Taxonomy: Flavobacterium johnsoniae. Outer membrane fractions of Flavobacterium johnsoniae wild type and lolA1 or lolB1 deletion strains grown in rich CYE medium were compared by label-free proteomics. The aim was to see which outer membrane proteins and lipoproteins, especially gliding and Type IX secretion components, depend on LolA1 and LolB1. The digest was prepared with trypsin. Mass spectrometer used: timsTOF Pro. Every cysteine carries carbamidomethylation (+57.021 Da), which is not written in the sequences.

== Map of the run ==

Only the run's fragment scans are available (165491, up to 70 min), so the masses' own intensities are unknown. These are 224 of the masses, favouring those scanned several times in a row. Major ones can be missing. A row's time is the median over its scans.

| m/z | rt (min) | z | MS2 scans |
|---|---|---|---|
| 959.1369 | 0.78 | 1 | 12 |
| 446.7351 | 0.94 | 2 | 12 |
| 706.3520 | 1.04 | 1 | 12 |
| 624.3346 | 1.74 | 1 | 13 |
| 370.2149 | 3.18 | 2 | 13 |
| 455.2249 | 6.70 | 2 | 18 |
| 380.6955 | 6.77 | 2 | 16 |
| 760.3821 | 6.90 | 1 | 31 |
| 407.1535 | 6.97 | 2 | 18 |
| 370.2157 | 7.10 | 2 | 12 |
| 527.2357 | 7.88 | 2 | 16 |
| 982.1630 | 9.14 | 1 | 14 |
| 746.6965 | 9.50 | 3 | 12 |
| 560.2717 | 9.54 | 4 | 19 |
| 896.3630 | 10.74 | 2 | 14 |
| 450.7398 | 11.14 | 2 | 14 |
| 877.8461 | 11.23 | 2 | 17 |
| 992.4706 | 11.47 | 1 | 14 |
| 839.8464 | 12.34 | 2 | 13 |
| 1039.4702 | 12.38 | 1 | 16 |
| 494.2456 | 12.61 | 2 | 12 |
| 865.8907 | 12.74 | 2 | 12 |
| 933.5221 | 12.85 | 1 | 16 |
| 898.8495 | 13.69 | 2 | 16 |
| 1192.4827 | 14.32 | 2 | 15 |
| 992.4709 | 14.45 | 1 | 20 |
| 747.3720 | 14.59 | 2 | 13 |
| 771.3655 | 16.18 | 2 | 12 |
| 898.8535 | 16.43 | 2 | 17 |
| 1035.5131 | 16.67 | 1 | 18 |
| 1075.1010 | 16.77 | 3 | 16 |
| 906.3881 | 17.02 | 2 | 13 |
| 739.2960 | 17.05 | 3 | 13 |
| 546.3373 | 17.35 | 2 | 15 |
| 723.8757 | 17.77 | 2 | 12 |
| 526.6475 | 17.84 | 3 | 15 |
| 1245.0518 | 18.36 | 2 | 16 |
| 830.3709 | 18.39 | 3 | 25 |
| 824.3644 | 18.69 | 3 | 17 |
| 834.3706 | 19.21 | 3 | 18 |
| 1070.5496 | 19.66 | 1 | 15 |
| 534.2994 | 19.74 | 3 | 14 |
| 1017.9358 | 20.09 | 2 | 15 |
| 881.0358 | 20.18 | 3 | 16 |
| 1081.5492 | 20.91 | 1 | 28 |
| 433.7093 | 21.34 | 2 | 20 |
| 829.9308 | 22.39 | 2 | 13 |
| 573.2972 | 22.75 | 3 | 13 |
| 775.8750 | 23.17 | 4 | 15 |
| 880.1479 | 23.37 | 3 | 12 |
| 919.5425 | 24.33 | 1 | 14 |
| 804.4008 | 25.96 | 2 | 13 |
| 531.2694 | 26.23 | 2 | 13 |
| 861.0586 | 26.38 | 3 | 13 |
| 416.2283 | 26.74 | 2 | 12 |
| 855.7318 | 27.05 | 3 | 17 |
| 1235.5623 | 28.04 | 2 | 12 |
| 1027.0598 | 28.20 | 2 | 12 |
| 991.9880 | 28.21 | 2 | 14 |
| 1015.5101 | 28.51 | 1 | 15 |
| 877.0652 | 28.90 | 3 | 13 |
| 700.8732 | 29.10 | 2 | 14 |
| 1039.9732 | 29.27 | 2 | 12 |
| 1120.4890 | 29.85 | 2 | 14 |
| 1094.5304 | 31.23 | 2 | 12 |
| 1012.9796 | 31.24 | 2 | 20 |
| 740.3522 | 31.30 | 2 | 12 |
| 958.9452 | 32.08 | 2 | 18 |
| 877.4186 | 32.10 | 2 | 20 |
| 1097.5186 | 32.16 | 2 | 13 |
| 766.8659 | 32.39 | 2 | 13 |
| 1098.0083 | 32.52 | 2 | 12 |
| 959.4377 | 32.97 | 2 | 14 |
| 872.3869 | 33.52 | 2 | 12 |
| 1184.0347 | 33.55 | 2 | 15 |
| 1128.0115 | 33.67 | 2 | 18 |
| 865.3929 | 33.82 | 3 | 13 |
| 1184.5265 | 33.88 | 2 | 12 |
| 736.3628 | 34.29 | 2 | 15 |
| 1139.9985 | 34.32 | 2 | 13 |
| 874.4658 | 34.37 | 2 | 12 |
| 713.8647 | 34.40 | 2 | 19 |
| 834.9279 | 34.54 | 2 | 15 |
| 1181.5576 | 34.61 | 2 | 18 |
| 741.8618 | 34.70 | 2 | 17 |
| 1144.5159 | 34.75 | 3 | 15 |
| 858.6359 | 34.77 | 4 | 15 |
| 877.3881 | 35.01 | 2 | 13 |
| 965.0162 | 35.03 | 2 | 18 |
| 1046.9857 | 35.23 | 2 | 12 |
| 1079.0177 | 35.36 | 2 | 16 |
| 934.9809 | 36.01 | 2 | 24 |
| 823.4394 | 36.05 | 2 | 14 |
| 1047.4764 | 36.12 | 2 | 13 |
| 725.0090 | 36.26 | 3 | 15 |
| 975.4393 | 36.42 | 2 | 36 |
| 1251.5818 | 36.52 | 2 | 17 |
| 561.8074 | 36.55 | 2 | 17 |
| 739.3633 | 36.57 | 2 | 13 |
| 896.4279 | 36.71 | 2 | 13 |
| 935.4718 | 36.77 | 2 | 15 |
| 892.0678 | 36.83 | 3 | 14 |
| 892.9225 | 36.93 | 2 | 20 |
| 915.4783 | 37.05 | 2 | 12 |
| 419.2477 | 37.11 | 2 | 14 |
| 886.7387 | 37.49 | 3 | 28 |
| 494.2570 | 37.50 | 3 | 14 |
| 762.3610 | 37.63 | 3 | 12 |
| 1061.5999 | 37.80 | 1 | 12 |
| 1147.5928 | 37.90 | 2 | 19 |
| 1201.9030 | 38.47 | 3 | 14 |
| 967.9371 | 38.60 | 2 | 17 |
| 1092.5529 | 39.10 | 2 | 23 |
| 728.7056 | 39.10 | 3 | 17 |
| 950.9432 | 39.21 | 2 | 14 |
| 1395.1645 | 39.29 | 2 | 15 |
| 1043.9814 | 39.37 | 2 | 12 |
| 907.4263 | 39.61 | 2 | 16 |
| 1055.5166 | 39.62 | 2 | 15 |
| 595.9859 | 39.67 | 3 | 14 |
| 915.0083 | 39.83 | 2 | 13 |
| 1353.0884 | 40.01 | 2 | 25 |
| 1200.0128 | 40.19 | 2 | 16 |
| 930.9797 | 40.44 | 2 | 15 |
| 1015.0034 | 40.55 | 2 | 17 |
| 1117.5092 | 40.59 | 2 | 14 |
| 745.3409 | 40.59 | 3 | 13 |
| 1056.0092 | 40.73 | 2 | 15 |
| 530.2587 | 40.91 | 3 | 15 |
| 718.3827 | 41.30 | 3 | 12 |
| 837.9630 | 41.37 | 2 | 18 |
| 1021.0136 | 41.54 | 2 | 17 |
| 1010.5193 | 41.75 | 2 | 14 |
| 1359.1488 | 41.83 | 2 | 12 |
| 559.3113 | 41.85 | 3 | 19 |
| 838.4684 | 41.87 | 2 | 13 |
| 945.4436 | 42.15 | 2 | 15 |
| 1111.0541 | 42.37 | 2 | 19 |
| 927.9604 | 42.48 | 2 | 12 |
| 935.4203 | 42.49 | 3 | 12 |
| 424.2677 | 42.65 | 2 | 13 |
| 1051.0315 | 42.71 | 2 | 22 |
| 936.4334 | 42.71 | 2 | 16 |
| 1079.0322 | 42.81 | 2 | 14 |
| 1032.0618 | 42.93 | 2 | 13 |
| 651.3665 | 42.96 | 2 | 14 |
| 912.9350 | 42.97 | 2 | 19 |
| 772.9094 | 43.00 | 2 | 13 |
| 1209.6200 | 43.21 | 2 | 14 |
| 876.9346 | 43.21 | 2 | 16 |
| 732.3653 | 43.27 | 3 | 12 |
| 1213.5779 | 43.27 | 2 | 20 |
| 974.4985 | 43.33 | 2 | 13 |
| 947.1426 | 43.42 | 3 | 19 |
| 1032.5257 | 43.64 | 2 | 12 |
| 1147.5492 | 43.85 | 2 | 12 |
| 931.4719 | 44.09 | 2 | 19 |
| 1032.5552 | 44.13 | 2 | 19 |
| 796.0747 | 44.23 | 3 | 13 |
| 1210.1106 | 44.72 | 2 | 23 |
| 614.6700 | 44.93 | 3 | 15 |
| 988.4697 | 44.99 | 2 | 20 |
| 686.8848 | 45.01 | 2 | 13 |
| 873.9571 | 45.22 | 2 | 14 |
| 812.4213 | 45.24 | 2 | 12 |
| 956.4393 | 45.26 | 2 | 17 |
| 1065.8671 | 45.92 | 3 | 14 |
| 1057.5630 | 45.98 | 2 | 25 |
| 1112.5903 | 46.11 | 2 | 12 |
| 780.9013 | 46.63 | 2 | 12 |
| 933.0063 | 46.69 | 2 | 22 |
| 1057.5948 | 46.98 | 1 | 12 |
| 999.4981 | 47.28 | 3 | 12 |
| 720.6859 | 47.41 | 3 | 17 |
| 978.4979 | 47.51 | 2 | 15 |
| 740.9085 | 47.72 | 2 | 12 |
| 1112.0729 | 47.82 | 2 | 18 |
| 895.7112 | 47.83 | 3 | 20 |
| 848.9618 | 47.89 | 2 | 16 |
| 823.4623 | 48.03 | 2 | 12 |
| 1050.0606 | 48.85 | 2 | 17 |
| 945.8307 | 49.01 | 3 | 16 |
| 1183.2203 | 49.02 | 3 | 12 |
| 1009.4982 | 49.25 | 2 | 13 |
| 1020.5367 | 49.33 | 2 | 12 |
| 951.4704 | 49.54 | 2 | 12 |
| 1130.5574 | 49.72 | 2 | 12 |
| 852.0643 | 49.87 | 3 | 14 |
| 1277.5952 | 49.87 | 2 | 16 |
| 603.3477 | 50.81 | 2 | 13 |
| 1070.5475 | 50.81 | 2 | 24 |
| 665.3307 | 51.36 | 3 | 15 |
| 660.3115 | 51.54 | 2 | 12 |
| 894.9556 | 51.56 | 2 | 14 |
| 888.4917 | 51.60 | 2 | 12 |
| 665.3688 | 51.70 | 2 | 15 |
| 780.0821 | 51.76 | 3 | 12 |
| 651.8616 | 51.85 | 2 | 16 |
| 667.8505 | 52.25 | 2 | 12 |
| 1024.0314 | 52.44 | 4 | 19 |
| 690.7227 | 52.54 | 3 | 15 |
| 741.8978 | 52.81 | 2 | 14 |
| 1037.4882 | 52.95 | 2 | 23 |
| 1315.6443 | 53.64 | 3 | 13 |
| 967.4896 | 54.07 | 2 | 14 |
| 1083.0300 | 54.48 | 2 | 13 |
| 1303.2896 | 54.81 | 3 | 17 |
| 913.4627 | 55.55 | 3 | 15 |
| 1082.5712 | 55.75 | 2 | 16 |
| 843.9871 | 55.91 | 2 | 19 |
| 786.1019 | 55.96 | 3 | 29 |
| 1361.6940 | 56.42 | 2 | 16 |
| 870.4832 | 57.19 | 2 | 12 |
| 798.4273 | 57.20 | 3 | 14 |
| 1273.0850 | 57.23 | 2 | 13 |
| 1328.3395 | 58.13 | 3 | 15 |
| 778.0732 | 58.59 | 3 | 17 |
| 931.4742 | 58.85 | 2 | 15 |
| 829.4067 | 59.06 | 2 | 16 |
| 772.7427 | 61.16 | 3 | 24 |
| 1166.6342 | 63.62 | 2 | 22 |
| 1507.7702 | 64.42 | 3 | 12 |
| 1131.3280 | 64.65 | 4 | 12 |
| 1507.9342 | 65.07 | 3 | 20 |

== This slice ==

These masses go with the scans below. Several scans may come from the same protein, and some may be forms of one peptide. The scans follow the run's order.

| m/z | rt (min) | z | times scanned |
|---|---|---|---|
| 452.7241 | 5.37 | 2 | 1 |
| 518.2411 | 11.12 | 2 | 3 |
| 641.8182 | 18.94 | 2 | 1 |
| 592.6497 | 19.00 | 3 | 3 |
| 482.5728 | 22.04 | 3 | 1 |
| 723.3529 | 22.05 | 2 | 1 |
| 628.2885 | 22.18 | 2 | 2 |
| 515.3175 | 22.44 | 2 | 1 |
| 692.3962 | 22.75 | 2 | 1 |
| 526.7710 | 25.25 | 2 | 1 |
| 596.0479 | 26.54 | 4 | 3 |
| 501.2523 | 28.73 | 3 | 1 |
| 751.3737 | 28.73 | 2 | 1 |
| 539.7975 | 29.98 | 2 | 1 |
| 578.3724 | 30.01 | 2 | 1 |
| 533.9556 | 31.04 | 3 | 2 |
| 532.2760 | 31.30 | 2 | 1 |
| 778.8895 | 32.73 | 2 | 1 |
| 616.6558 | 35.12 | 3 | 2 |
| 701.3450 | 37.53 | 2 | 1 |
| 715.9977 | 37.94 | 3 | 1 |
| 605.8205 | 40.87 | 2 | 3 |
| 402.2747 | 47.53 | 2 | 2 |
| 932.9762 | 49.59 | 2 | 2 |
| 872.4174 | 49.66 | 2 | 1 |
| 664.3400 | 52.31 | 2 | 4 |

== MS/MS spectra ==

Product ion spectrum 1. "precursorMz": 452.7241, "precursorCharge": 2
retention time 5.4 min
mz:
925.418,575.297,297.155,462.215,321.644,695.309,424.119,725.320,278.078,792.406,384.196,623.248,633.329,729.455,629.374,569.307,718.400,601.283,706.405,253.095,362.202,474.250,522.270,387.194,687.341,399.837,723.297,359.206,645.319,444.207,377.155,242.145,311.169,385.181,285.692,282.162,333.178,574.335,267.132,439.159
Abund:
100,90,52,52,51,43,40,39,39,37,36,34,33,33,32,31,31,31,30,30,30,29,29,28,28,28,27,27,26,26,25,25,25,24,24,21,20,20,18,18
Rank 1: NNTIEEGK (highly likely)
Protein: DUF4870 domain-containing protein (SAMN05444388_105192, A0A1M5P0H6)
Fragment matches:
| m/z | ion |
|---|---|
| 333.178 | y3 |
| 387.194 | y7-17^2+ |
| 444.207 | parent-17^2+ |
| 462.215 | y4 |
| 575.297 | y5 |

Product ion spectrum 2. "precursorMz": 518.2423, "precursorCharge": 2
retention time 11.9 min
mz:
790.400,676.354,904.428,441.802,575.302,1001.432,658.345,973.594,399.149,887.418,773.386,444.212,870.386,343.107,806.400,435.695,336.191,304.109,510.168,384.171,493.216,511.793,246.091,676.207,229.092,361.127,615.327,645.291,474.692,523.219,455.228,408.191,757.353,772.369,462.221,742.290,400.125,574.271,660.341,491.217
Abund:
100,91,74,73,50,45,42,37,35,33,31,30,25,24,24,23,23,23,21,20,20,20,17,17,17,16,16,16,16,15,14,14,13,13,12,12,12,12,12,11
Rank 1: MNNTIEEGK (almost certain)
Protein: DUF4870 domain-containing protein (SAMN05444388_105192, A0A1M5P0H6)
Fragment matches:
| m/z | ion |
|---|---|
| 229.092 | int(NN) |
| 246.091 | b2 |
| 343.107 | b3-17 |
| 444.212 | y4-18 |
| 462.221 | y4 |
| 574.271 | b5 |
| 575.302 | y5 |
| 658.345 | y6-18 |
| 676.354 | y6 |
| 772.369 | y7-18 |
| 790.400 | y7 |
| 887.418 | y8-17 |
| 904.428 | y8 |

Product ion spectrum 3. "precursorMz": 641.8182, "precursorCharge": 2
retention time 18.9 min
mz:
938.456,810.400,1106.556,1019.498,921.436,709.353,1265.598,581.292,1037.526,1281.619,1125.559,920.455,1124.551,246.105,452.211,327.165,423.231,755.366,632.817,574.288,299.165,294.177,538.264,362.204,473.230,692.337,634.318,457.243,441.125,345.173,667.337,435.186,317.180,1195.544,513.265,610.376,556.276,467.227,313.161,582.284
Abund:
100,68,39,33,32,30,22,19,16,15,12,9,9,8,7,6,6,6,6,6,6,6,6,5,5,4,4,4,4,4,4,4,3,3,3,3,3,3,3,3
Rank 1: SASVQTQASEFK (almost certain)
Protein: Methylmalonyl-CoA mutase-like protein (Fjoh_0013, A5FP20)
Fragment matches:
| m/z | ion |
|---|---|
| 246.105 | b3 |
| 294.177 | y2 |
| 317.180 | a4 |
| 327.165 | b4-18 |
| 345.173 | b4 |
| 423.231 | y3 |
| 435.186 | int(ASEF) |
| 457.243 | int(VQTQ) |
| 473.230 | b5 |
| 556.276 | b6-18 |
| 574.288 | b6 |
| 581.292 | y5 |
| 632.817 | parent-18^2+ |
| 692.337 | y6-17 |
| 709.353 | y6 |
| 755.366 | b8-18 |
| 810.400 | y7 |
| 920.455 | y8-18 |
| 921.436 | y8-17 |
| 938.456 | y8 |
| 1019.498 | y9-18 |
| 1037.526 | y9 |
| 1106.556 | y10-18 |
| 1124.551 | y10 |

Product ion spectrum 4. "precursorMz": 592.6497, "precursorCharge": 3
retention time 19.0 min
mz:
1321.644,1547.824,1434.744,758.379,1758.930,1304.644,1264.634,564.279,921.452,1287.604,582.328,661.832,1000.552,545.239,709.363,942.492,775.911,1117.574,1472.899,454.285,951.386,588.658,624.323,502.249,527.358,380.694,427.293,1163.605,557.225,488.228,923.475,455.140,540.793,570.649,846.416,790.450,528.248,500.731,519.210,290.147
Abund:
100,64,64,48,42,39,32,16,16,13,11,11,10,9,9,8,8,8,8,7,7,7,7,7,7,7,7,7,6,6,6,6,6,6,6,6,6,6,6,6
Rank 1: EVLLGTNKYPNKEDR (almost certain)
Protein: Methylmalonyl-CoA mutase-like protein (Fjoh_0013, A5FP20)
Fragment matches:
| m/z | ion |
|---|---|
| 290.147 | y2 |
| 709.363 | y12-17^2+ |
| 758.379 | y6 |
| 921.452 | y7 |
| 1000.552 | b9-18 |
| 1264.634 | y10 |
| 1304.644 | y11-17 |
| 1321.644 | y11 |
| 1434.744 | y12 |
| 1547.824 | y13 |

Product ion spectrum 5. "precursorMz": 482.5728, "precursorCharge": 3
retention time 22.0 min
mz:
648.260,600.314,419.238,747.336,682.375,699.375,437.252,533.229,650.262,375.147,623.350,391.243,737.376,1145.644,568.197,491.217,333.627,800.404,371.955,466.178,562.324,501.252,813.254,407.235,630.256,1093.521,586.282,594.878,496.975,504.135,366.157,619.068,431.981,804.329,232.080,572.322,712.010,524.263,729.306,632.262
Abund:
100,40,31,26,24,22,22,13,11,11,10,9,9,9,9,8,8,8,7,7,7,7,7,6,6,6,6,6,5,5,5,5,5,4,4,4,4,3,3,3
Rank 1: VHSIYVVDDENR (highly likely)
Protein: Magnesium transporter MgtE (SAMN05444388_10835, A0A1M6PBQ9)
Fragment matches:
| m/z | ion |
|---|---|
| 419.238 | b4-18 |
| 437.252 | b4 |
| 533.229 | y4 |
| 572.322 | a5 |
| 600.314 | b5 |
| 630.256 | y5-18 |
| 648.260 | y5 |
| 699.375 | b6 |
| 729.306 | y6-18 |
| 747.336 | y6 |

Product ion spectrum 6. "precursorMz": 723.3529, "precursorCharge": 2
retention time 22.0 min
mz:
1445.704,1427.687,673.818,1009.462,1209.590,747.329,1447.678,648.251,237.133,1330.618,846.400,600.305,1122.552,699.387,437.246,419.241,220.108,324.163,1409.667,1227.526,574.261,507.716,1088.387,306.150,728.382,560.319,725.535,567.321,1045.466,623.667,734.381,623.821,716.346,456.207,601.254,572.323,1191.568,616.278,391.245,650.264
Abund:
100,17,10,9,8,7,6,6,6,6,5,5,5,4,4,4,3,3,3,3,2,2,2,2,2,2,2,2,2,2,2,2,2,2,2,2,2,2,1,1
Same neutral mass as scan 5, at another charge and at about the same time. The peaks in common include scan 5's b4, b5, b6, y5 and y6.
Rank 1: VHSIYVVDDENR (almost certain)
Protein: Magnesium transporter MgtE (SAMN05444388_10835, A0A1M6PBQ9)
Fragment matches:
| m/z | ion |
|---|---|
| 237.133 | b2 |
| 306.150 | b3-18 |
| 324.163 | b3 |
| 419.241 | b4-18 |
| 437.246 | b4 |
| 572.323 | a5 |
| 600.305 | b5 |
| 648.251 | y5 |
| 673.818 | y11^2+ |
| 699.387 | b6 |
| 747.329 | y6 |
| 846.400 | y7 |
| 1009.462 | y8 |
| 1122.552 | y9 |
| 1191.568 | y10-18 |
| 1209.590 | y10 |
| 1445.704 | parent |

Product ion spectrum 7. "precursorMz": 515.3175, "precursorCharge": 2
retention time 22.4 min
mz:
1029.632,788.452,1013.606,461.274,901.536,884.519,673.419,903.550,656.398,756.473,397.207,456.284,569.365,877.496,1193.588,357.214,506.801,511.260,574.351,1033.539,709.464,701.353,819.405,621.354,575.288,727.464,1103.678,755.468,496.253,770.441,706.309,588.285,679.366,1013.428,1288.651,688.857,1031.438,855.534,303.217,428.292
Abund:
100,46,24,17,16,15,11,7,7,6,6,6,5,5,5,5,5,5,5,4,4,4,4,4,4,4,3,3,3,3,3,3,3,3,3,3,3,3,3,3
Rank 1: KLDVISVQK (almost certain)
Protein: Methylmalonyl-CoA mutase-like protein (Fjoh_0013, A5FP20)
Fragment matches:
| m/z | ion |
|---|---|
| 357.214 | b3 |
| 456.284 | b4 |
| 461.274 | y4 |
| 506.801 | parent-17^2+ |
| 569.365 | b5 |
| 574.351 | y5 |
| 656.398 | b6 |
| 673.419 | y6 |
| 755.468 | b7 |
| 770.441 | y7-18 |
| 788.452 | y7 |
| 884.519 | y8-17 |
| 901.536 | y8 |
| 1029.632 | parent |

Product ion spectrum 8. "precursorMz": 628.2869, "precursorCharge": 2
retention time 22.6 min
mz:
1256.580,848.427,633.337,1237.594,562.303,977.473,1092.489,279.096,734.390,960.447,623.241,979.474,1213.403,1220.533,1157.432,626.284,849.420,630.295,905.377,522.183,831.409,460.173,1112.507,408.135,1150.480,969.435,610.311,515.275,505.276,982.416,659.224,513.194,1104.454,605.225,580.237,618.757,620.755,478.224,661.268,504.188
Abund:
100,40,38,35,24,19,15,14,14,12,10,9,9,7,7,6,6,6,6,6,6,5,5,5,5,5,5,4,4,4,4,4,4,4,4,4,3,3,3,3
Rank 1: YDENTAGGLMGK (almost certain)
Protein: Magnesium transporter MgtE (SAMN05444388_10835, A0A1M6PBQ9)
Fragment matches:
| m/z | ion |
|---|---|
| 279.096 | b2 |
| 408.135 | b3 |
| 505.276 | y5 |
| 522.183 | b4 |
| 562.303 | y6 |
| 605.225 | b5-18 |
| 623.241 | b5 |
| 633.337 | y7 |
| 734.390 | y8 |
| 831.409 | y9-17 |
| 848.427 | y9 |
| 960.447 | y10-17 |
| 977.473 | y10 |
| 1092.489 | y11 |

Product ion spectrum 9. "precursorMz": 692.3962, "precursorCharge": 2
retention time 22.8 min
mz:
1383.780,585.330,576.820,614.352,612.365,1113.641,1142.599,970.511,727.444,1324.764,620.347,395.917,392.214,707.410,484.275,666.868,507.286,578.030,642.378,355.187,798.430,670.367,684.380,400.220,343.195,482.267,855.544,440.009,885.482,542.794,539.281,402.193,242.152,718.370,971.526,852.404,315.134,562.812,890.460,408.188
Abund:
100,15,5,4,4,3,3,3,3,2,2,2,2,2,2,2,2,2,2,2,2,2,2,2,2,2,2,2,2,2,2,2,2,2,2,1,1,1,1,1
Rank 1: TLQGEKIEIQPK (almost certain)
Protein: Uncharacterized protein (Fjoh_4883, A5FA94)
Fragment matches:
| m/z | ion |
|---|---|
| 343.195 | b3 |
| 400.220 | b4 |
| 484.275 | y8-17^2+ |
| 576.820 | y10-17^2+ |
| 585.330 | y10^2+ |
| 614.352 | y5 |
| 727.444 | y6 |
| 855.544 | y7 |
| 1383.780 | parent |

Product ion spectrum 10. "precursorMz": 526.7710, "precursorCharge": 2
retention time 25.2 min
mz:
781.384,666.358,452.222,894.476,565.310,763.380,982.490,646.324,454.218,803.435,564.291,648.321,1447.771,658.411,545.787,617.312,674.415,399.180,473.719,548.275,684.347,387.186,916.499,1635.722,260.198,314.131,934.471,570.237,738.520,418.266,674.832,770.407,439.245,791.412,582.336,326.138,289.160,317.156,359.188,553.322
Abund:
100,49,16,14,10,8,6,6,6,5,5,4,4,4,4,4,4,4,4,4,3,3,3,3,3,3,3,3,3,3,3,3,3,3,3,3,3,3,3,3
Rank 1: ASIDTLYNR (almost certain)
Protein: Shikimate kinase (aroK, A5FNY2)
Fragment matches:
| m/z | ion |
|---|---|
| 289.160 | y2 |
| 387.186 | b4 |
| 452.222 | y3 |
| 548.275 | y4-17 |
| 565.310 | y4 |
| 666.358 | y5 |
| 763.380 | y6-18 |
| 781.384 | y6 |
| 894.476 | y7 |

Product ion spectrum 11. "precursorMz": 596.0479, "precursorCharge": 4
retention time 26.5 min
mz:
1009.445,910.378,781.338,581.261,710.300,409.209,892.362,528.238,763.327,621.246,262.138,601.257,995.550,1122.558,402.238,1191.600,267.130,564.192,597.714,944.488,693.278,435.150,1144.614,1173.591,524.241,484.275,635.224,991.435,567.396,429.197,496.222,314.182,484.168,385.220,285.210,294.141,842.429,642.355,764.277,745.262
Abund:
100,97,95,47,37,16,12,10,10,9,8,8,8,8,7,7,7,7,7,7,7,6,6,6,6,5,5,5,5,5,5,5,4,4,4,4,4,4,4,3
Rank 1: no peptide assigned

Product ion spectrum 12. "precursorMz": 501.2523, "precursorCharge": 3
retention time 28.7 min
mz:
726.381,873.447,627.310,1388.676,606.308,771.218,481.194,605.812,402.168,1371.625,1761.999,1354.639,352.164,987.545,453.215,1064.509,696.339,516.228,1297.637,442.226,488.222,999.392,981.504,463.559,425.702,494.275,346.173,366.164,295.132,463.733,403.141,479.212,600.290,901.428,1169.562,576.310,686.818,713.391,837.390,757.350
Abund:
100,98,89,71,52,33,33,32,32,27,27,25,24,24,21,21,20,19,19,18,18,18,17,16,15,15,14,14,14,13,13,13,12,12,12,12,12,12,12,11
Rank 1: ICQNIFVHDVEK (highly likely)
Protein: Methylmalonyl-CoA mutase-like protein (Fjoh_0013, A5FP20)
Fragment matches:
| m/z | ion |
|---|---|
| 352.164 | int(VHD) |
| 403.141 | int(CQN) |
| 463.559 | y11^3+ |
| 516.228 | b4 |
| 605.812 | y10-18^2+ |
| 606.308 | y10-17^2+ |
| 627.310 | y5 |
| 726.381 | y6 |
| 873.447 | y7 |
| 1371.625 | y11-17 |
| 1388.676 | y11 |

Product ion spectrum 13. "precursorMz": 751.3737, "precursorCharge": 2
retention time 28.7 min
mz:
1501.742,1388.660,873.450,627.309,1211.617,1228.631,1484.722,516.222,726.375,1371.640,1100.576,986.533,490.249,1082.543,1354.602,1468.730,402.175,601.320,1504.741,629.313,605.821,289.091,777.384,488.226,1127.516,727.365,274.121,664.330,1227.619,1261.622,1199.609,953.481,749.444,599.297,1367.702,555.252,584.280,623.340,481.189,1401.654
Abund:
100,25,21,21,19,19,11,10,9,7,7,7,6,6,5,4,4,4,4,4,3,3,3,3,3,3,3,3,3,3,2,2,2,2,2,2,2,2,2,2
Same neutral mass as scan 12, at another charge and at about the same time. Recurring here: scan 12's b4, y5, y6, y7 and y11.
Rank 1: ICQNIFVHDVEK (almost certain)
Protein: Methylmalonyl-CoA mutase-like protein (Fjoh_0013, A5FP20)
Fragment matches:
| m/z | ion |
|---|---|
| 274.121 | b2 |
| 402.175 | b3 |
| 488.226 | a4 |
| 490.249 | y4 |
| 516.222 | b4 |
| 605.821 | y10-18^2+ |
| 627.309 | y5 |
| 629.313 | b5 |
| 726.375 | y6 |
| 873.450 | y7 |
| 986.533 | y8 |
| 1100.576 | y9 |
| 1127.516 | b9 |
| 1211.617 | y10-17 |
| 1228.631 | y10 |
| 1371.640 | y11-17 |
| 1388.660 | y11 |
| 1501.742 | parent |

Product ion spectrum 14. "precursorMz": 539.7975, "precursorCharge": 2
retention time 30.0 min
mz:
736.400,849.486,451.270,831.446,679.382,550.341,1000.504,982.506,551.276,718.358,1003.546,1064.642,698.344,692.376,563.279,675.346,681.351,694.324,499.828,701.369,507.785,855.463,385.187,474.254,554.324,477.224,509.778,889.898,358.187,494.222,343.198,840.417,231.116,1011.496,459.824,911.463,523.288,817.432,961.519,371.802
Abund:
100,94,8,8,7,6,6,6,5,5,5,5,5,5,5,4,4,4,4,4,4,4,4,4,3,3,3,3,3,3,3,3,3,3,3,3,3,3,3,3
Rank 1: TQIGEVYIR (almost certain)
Protein: Magnesium transporter MgtE (SAMN05444388_10835, A0A1M6PBQ9)
Fragment matches:
| m/z | ion |
|---|---|
| 343.198 | b3 |
| 451.270 | y3 |
| 550.341 | y4 |
| 679.382 | y5 |
| 736.400 | y6 |
| 849.486 | y7 |

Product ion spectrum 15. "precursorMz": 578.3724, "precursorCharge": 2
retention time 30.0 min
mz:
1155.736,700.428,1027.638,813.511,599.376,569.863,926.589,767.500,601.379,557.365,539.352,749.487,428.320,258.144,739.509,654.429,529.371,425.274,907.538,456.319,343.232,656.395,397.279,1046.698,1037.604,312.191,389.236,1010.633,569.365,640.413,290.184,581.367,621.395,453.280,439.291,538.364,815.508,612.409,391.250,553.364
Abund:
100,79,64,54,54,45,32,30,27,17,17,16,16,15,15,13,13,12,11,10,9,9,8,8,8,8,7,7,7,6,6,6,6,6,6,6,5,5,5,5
Rank 1: KTLITPIIEK (almost certain)
Protein: Methylmalonyl-CoA mutase-like protein (Fjoh_0013, A5FP20)
Fragment matches:
| m/z | ion |
|---|---|
| 258.144 | y2-18 |
| 312.191 | int(ITP) |
| 343.232 | b3 |
| 389.236 | y3 |
| 425.274 | int(LITP) |
| 428.320 | a4 |
| 439.291 | b4-17 |
| 456.319 | b4 |
| 529.371 | a5 |
| 539.352 | b5-18 |
| 557.365 | b5 |
| 569.365 | parent-18^2+ |
| 569.863 | parent-17^2+ |
| 581.367 | y5-18 |
| 599.376 | y5 |
| 654.429 | b6 |
| 700.428 | y6 |
| 739.509 | a7 |
| 749.487 | b7-18 |
| 767.500 | b7 |
| 813.511 | y7 |
| 926.589 | y8 |
| 1010.633 | y9-17 |
| 1027.638 | y9 |
| 1155.736 | parent |

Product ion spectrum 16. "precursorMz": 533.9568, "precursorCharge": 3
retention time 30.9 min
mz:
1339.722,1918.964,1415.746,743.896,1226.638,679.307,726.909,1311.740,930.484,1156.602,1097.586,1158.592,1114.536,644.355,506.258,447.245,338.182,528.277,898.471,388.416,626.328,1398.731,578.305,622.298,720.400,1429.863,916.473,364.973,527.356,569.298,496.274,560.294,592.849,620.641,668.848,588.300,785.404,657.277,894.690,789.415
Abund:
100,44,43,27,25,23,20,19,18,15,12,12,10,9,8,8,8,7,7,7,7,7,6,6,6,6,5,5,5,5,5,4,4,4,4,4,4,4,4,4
Rank 1: LAEKLEQERLELE (almost certain)
Protein: Methylmalonyl-CoA mutase-like protein (Fjoh_0013, A5FP20)
Fragment matches:
| m/z | ion |
|---|---|
| 528.277 | parent-17^3+ |
| 726.909 | b12^2+ |
| 743.896 | y12^2+ |
| 898.471 | y7-18 |
| 916.473 | y7 |
| 1097.586 | b9 |
| 1158.592 | y9 |
| 1339.722 | b11 |
| 1398.731 | y11-17 |
| 1415.746 | y11 |

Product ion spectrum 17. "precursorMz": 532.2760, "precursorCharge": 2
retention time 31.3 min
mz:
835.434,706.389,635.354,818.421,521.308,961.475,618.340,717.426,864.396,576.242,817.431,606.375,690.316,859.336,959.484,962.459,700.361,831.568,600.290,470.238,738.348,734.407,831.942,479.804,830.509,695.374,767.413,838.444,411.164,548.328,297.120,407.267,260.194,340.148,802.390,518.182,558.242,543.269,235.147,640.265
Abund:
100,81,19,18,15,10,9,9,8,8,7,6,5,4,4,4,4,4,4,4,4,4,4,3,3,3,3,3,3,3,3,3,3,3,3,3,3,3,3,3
Rank 1: DIEANGGFLK (almost certain)
Protein: Methylmalonyl-CoA mutase-like protein (Fjoh_0013, A5FP20)
Fragment matches:
| m/z | ion |
|---|---|
| 260.194 | y2 |
| 340.148 | b3-18 |
| 407.267 | y3 |
| 521.308 | y5 |
| 635.354 | y6 |
| 640.265 | b7-17 |
| 706.389 | y7 |
| 817.431 | y8-18 |
| 835.434 | y8 |

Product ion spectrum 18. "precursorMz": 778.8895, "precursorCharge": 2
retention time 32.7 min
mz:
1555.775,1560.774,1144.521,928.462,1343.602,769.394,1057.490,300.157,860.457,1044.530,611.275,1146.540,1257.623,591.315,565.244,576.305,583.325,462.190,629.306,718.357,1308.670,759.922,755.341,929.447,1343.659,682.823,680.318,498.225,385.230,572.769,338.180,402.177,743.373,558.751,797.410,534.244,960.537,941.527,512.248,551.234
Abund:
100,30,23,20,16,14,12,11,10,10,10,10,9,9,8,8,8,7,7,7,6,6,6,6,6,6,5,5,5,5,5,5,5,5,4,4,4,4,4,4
Rank 1: AEVISEMVDVEHAK (almost certain)
Protein: Magnesium transporter MgtE (SAMN05444388_10835, A0A1M6PBQ9)
Fragment matches:
| m/z | ion |
|---|---|
| 300.157 | b3 |
| 338.180 | y3-17 |
| 572.769 | y10^2+ |
| 583.325 | y5 |
| 629.306 | b6 |
| 743.373 | y13^2+ |
| 797.410 | y7 |
| 928.462 | y8 |
| 1057.490 | y9 |
| 1144.521 | y10 |
| 1257.623 | y11 |

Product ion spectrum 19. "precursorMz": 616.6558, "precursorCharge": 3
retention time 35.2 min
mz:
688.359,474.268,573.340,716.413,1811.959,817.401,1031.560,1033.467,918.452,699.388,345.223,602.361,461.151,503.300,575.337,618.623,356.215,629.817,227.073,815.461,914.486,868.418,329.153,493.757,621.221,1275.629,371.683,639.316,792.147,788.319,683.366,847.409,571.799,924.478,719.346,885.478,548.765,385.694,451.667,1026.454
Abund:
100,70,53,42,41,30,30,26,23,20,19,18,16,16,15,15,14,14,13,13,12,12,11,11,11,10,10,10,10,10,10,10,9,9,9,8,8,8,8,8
Rank 1: KLNFVNVDTEDVEVAR (almost certain)
Protein: Magnesium transporter MgtE (SAMN05444388_10835, A0A1M6PBQ9)
Fragment matches:
| m/z | ion |
|---|---|
| 345.223 | y3 |
| 461.151 | int(DTED) |
| 474.268 | y4 |
| 503.300 | b4 |
| 571.799 | b10-18^2+ |
| 573.340 | y5 |
| 602.361 | b5 |
| 688.359 | y6 |
| 699.388 | b6-17 |
| 716.413 | b6 |
| 817.401 | y7 |
| 918.452 | y8 |
| 924.478 | parent^2+ |
| 1031.560 | b9 |
| 1033.467 | y9 |
| 1275.629 | b11 |

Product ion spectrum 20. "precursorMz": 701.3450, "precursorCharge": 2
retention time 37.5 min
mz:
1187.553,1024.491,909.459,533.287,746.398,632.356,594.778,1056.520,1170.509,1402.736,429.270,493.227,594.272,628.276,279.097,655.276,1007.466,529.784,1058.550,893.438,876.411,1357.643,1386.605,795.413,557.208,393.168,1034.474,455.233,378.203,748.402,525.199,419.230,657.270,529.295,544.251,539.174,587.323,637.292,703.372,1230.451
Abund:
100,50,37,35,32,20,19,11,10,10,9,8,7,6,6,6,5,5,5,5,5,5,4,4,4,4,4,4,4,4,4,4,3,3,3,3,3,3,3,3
Rank 1: TIYDYNVNMLR (almost certain)
Protein: Methylmalonyl-CoA mutase-like protein (Fjoh_0013, A5FP20)
Fragment matches:
| m/z | ion |
|---|---|
| 279.097 | int(YD) |
| 378.203 | b3 |
| 455.233 | y7^2+ |
| 493.227 | b4 |
| 533.287 | y4 |
| 632.356 | y5 |
| 746.398 | y6 |
| 909.459 | y7 |
| 1007.466 | y8-17 |
| 1024.491 | y8 |
| 1187.553 | y9 |

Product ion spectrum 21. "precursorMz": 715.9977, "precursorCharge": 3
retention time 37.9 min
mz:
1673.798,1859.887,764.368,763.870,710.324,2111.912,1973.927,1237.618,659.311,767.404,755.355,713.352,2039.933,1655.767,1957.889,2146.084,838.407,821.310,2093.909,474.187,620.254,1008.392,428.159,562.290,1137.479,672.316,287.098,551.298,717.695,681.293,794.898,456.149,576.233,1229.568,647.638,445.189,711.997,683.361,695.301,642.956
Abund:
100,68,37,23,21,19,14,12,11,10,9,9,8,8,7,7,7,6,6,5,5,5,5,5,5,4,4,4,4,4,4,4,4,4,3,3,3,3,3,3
Rank 1: DGNWFTTSDKNNFETLEK (highly likely)
Protein: Methylmalonyl-CoA mutase-like protein (Fjoh_0013, A5FP20)
Fragment matches:
| m/z | ion |
|---|---|
| 287.098 | b3 |
| 456.149 | b4-17 |
| 620.254 | b5 |
| 710.324 | parent-17^3+ |
| 713.352 | y12^2+ |
| 755.355 | y13-17^2+ |
| 763.870 | y13^2+ |
| 764.368 | y13^2+ iso1 |
| 1237.618 | y10 |
| 1655.767 | y14-18 |
| 1673.798 | y14 |
| 1859.887 | y15 |
| 1973.927 | y16 |

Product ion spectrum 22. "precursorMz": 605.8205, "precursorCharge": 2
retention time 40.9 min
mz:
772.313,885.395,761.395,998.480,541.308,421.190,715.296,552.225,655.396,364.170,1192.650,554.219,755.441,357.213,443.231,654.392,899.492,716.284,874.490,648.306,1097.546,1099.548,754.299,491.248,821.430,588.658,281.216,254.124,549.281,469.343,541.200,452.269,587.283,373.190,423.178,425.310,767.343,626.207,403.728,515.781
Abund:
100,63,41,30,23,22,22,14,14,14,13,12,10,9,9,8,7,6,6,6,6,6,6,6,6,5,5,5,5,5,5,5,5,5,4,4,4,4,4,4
Rank 1: IVLLGYMGCGK (almost certain)
Protein: Shikimate kinase (aroK, A5FNY2)
Fragment matches:
| m/z | ion |
|---|---|
| 364.170 | y3 |
| 421.190 | y4 |
| 549.281 | y10^2+ |
| 552.225 | y5 |
| 715.296 | y6 |
| 772.313 | y7 |
| 885.395 | y8 |
| 998.480 | y9 |
| 1097.546 | y10 |
Likely interfering peptide: RIGDVLTSTIICNNLK [z=3] - b5 541.308, b6 654.392, b7 755.441, y6 761.395

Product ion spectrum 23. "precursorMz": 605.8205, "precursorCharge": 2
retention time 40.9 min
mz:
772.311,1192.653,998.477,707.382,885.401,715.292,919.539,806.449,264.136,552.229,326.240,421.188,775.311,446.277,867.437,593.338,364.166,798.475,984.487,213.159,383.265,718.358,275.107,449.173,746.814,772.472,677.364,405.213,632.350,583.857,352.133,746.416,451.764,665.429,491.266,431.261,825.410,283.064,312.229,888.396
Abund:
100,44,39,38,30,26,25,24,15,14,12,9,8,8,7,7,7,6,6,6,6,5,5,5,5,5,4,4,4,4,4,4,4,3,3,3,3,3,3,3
The same precursor as scan 22 and at about the same time. Recurring here: that scan's y3, y4, y5, y6, y7, y8 and y9.
Rank 1: IVLLGYMGCGK (almost certain)
Protein: Shikimate kinase (aroK, A5FNY2)
Fragment matches:
| m/z | ion |
|---|---|
| 213.159 | b2 |
| 326.240 | b3 |
| 352.133 | int(GYM) |
| 364.166 | y3 |
| 383.265 | int(VLLG) |
| 421.188 | y4 |
| 552.229 | y5 |
| 715.292 | y6 |
| 772.311 | y7 |
| 885.401 | y8 |
| 998.477 | y9 |

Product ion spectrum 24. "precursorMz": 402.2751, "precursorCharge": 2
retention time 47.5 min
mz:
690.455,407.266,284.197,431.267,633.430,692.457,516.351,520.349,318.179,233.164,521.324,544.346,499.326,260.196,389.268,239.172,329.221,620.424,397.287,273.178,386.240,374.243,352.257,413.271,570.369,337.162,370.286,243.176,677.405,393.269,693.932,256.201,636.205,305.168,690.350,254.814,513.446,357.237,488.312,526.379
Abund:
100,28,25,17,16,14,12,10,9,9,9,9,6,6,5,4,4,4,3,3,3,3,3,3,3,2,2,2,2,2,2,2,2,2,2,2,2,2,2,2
Rank 1: IGLLFLK (almost certain)
Protein: DNA polymerase III subunit epsilon (BKM63_18035, A0A1J7BPZ4)
Fragment matches:
| m/z | ion |
|---|---|
| 256.201 | a3 |
| 260.196 | y2 |
| 284.197 | b3 |
| 374.243 | int(LLF) |
| 393.269 | parent-18^2+ |
| 397.287 | b4 |
| 407.266 | y3 |
| 431.267 | int(GLLF) |
| 516.351 | a5 |
| 520.349 | y4 |
| 544.346 | b5 |
| 633.430 | y5 |
| 690.455 | y6 |

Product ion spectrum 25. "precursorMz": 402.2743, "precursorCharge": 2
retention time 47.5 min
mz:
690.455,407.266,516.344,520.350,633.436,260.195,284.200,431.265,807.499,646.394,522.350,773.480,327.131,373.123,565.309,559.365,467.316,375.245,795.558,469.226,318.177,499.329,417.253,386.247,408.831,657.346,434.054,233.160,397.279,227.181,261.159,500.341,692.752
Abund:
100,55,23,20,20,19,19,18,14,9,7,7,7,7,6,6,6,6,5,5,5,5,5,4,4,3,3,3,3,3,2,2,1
The same precursor as scan 24 and at about the same time. Shared peaks include scan 24's b3, b4, y2, y3, y4, y5 and y6.
Rank 1: IGLLFLK (almost certain)
Protein: DNA polymerase III subunit epsilon (BKM63_18035, A0A1J7BPZ4)
Fragment matches:
| m/z | ion |
|---|---|
| 260.195 | y2 |
| 261.159 | int(LF) |
| 284.200 | b3 |
| 397.279 | b4 |
| 407.266 | y3 |
| 431.265 | int(GLLF) |
| 520.350 | y4 |
| 633.436 | y5 |
| 690.455 | y6 |

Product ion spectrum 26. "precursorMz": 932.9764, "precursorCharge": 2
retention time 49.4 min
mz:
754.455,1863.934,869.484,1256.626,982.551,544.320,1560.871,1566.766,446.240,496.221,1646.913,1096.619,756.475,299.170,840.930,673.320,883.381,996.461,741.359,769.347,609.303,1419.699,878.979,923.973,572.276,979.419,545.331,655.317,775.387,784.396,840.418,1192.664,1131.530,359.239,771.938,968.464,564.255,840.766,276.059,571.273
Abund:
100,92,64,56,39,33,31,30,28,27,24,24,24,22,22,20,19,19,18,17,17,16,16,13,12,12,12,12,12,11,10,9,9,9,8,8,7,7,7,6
Rank 1: NAIFYCNLDPIGQLAR (almost certain)
Protein: Methylmalonyl-CoA mutase-like protein (Fjoh_0013, A5FP20)
Fragment matches:
| m/z | ion |
|---|---|
| 299.170 | b3 |
| 359.239 | y3 |
| 446.240 | b4 |
| 544.320 | y5 |
| 609.303 | b5 |
| 754.455 | y7 |
| 769.347 | b6 |
| 775.387 | y13-17^2+ |
| 840.418 | y14^2+ |
| 869.484 | y8 |
| 883.381 | b7 |
| 923.973 | parent-18^2+ |
| 968.464 | a8 |
| 979.419 | b8-17 |
| 982.551 | y9 |
| 996.461 | b8 |
| 1096.619 | y10 |
| 1256.626 | y11 |
| 1419.699 | y12 |
| 1566.766 | y13 |

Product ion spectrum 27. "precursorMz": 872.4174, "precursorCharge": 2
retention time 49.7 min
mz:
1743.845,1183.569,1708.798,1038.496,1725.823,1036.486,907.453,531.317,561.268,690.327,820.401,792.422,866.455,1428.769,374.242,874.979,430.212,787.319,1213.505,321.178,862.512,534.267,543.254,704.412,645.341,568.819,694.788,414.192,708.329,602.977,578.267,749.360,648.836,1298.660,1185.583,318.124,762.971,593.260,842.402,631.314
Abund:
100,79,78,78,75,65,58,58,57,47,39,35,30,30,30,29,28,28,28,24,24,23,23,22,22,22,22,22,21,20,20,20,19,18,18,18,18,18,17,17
Rank 1: MTTNLFEDFNPISSK (almost certain)
Protein: Methylmalonyl-CoA mutase-like protein (Fjoh_0013, A5FP20)
Fragment matches:
| m/z | ion |
|---|---|
| 321.178 | y3 |
| 531.317 | y5 |
| 543.254 | b5-18 |
| 561.268 | b5 |
| 648.836 | y11^2+ |
| 690.327 | b6-18 |
| 708.329 | b6 |
| 792.422 | y7 |
| 907.453 | y8 |
| 1036.486 | y9 |
| 1183.569 | y10 |
| 1213.505 | b10 |

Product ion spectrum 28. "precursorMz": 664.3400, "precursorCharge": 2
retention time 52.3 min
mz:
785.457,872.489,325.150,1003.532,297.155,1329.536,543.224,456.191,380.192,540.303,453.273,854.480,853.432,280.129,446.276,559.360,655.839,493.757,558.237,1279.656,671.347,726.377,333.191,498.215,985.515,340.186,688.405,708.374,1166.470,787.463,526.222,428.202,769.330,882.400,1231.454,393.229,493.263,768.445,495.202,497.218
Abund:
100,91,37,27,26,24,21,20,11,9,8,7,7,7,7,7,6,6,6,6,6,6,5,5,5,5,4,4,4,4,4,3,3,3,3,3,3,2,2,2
Rank 1: EEEIMHILWK (highly likely)
Protein: Predicted transcriptional regulator (SAMN05444388_11585, A0A1M5V1C8)
Fragment matches:
| m/z | ion |
|---|---|
| 333.191 | y2 |
| 446.276 | y3 |
| 559.360 | y4 |
| 769.330 | b6 |
| 882.400 | b7 |

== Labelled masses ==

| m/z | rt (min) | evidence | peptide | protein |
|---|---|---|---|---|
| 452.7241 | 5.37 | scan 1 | NNTIEEGK | DUF4870 domain-containing protein (A0A1M5P0H6) |
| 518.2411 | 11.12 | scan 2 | MNNTIEEGK | DUF4870 domain-containing protein (A0A1M5P0H6) |
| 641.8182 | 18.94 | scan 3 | SASVQTQASEFK | Methylmalonyl-CoA mutase-like protein (A5FP20) |
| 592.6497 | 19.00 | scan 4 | EVLLGTNKYPNKEDR | Methylmalonyl-CoA mutase-like protein (A5FP20) |
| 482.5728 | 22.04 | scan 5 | VHSIYVVDDENR | Magnesium transporter MgtE (A0A1M6PBQ9) |
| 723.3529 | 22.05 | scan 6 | VHSIYVVDDENR | Magnesium transporter MgtE (A0A1M6PBQ9) |
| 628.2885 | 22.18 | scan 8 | YDENTAGGLMGK | Magnesium transporter MgtE (A0A1M6PBQ9) |
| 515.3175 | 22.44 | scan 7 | KLDVISVQK | Methylmalonyl-CoA mutase-like protein (A5FP20) |
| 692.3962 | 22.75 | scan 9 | TLQGEKIEIQPK | Uncharacterized protein (A5FA94) |
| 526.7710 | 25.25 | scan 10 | ASIDTLYNR | aroK |
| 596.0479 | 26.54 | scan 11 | unlabelled | - |
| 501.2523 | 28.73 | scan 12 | ICQNIFVHDVEK | Methylmalonyl-CoA mutase-like protein (A5FP20) |
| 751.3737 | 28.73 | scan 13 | ICQNIFVHDVEK | Methylmalonyl-CoA mutase-like protein (A5FP20) |
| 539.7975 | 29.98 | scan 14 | TQIGEVYIR | Magnesium transporter MgtE (A0A1M6PBQ9) |
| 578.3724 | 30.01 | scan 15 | KTLITPIIEK | Methylmalonyl-CoA mutase-like protein (A5FP20) |
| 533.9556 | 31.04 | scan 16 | LAEKLEQERLELE | Methylmalonyl-CoA mutase-like protein (A5FP20) |
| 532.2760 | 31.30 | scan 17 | DIEANGGFLK | Methylmalonyl-CoA mutase-like protein (A5FP20) |
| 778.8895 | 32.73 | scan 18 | AEVISEMVDVEHAK | Magnesium transporter MgtE (A0A1M6PBQ9) |
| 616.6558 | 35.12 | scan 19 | KLNFVNVDTEDVEVAR | Magnesium transporter MgtE (A0A1M6PBQ9) |
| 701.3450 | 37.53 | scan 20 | TIYDYNVNMLR | Methylmalonyl-CoA mutase-like protein (A5FP20) |
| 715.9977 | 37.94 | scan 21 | DGNWFTTSDKNNFETLEK | Methylmalonyl-CoA mutase-like protein (A5FP20) |
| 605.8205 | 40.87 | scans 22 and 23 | IVLLGYMGCGK | aroK |
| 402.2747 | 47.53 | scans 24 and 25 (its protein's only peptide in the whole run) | IGLLFLK | DNA polymerase III subunit epsilon (A0A1J7BPZ4) (rests on one peptide) |
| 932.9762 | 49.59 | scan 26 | NAIFYCNLDPIGQLAR | Methylmalonyl-CoA mutase-like protein (A5FP20) |
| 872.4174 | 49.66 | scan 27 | MTTNLFEDFNPISSK | Methylmalonyl-CoA mutase-like protein (A5FP20) |
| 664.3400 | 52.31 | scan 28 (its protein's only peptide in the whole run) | EEEIMHILWK | Predicted transcriptional regulator (A0A1M5V1C8) (rests on one peptide) |

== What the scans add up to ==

- Scans 1 and 2: 2 peptides of DUF4870 domain-containing protein (SAMN05444388_105192, A0A1M5P0H6). These scans cover residues 1-9 of its 108 residues.
- Scans 3, 4, 7, 12, 13, 15, 16, 17, 20, 21, 26 and 27: 11 peptides of Methylmalonyl-CoA mutase-like protein (Fjoh_0013, A5FP20). These scans cover residues 1-15, 56-79, 134-176, 274-284, 363-372, 399-413, 430-439 and 441-453 of its 453 residues.
- Scans 5, 6, 8, 14, 18 and 19: 5 peptides of Magnesium transporter MgtE (SAMN05444388_10835, A0A1M6PBQ9). These scans cover residues 110-123, 131-142, 170-181 and 198-222 of its 449 residues.
- Scans 10, 22 and 23: 2 peptides of Shikimate kinase (aroK, A5FNY2). These scans cover residues 4-14 and 104-112 of its 172 residues.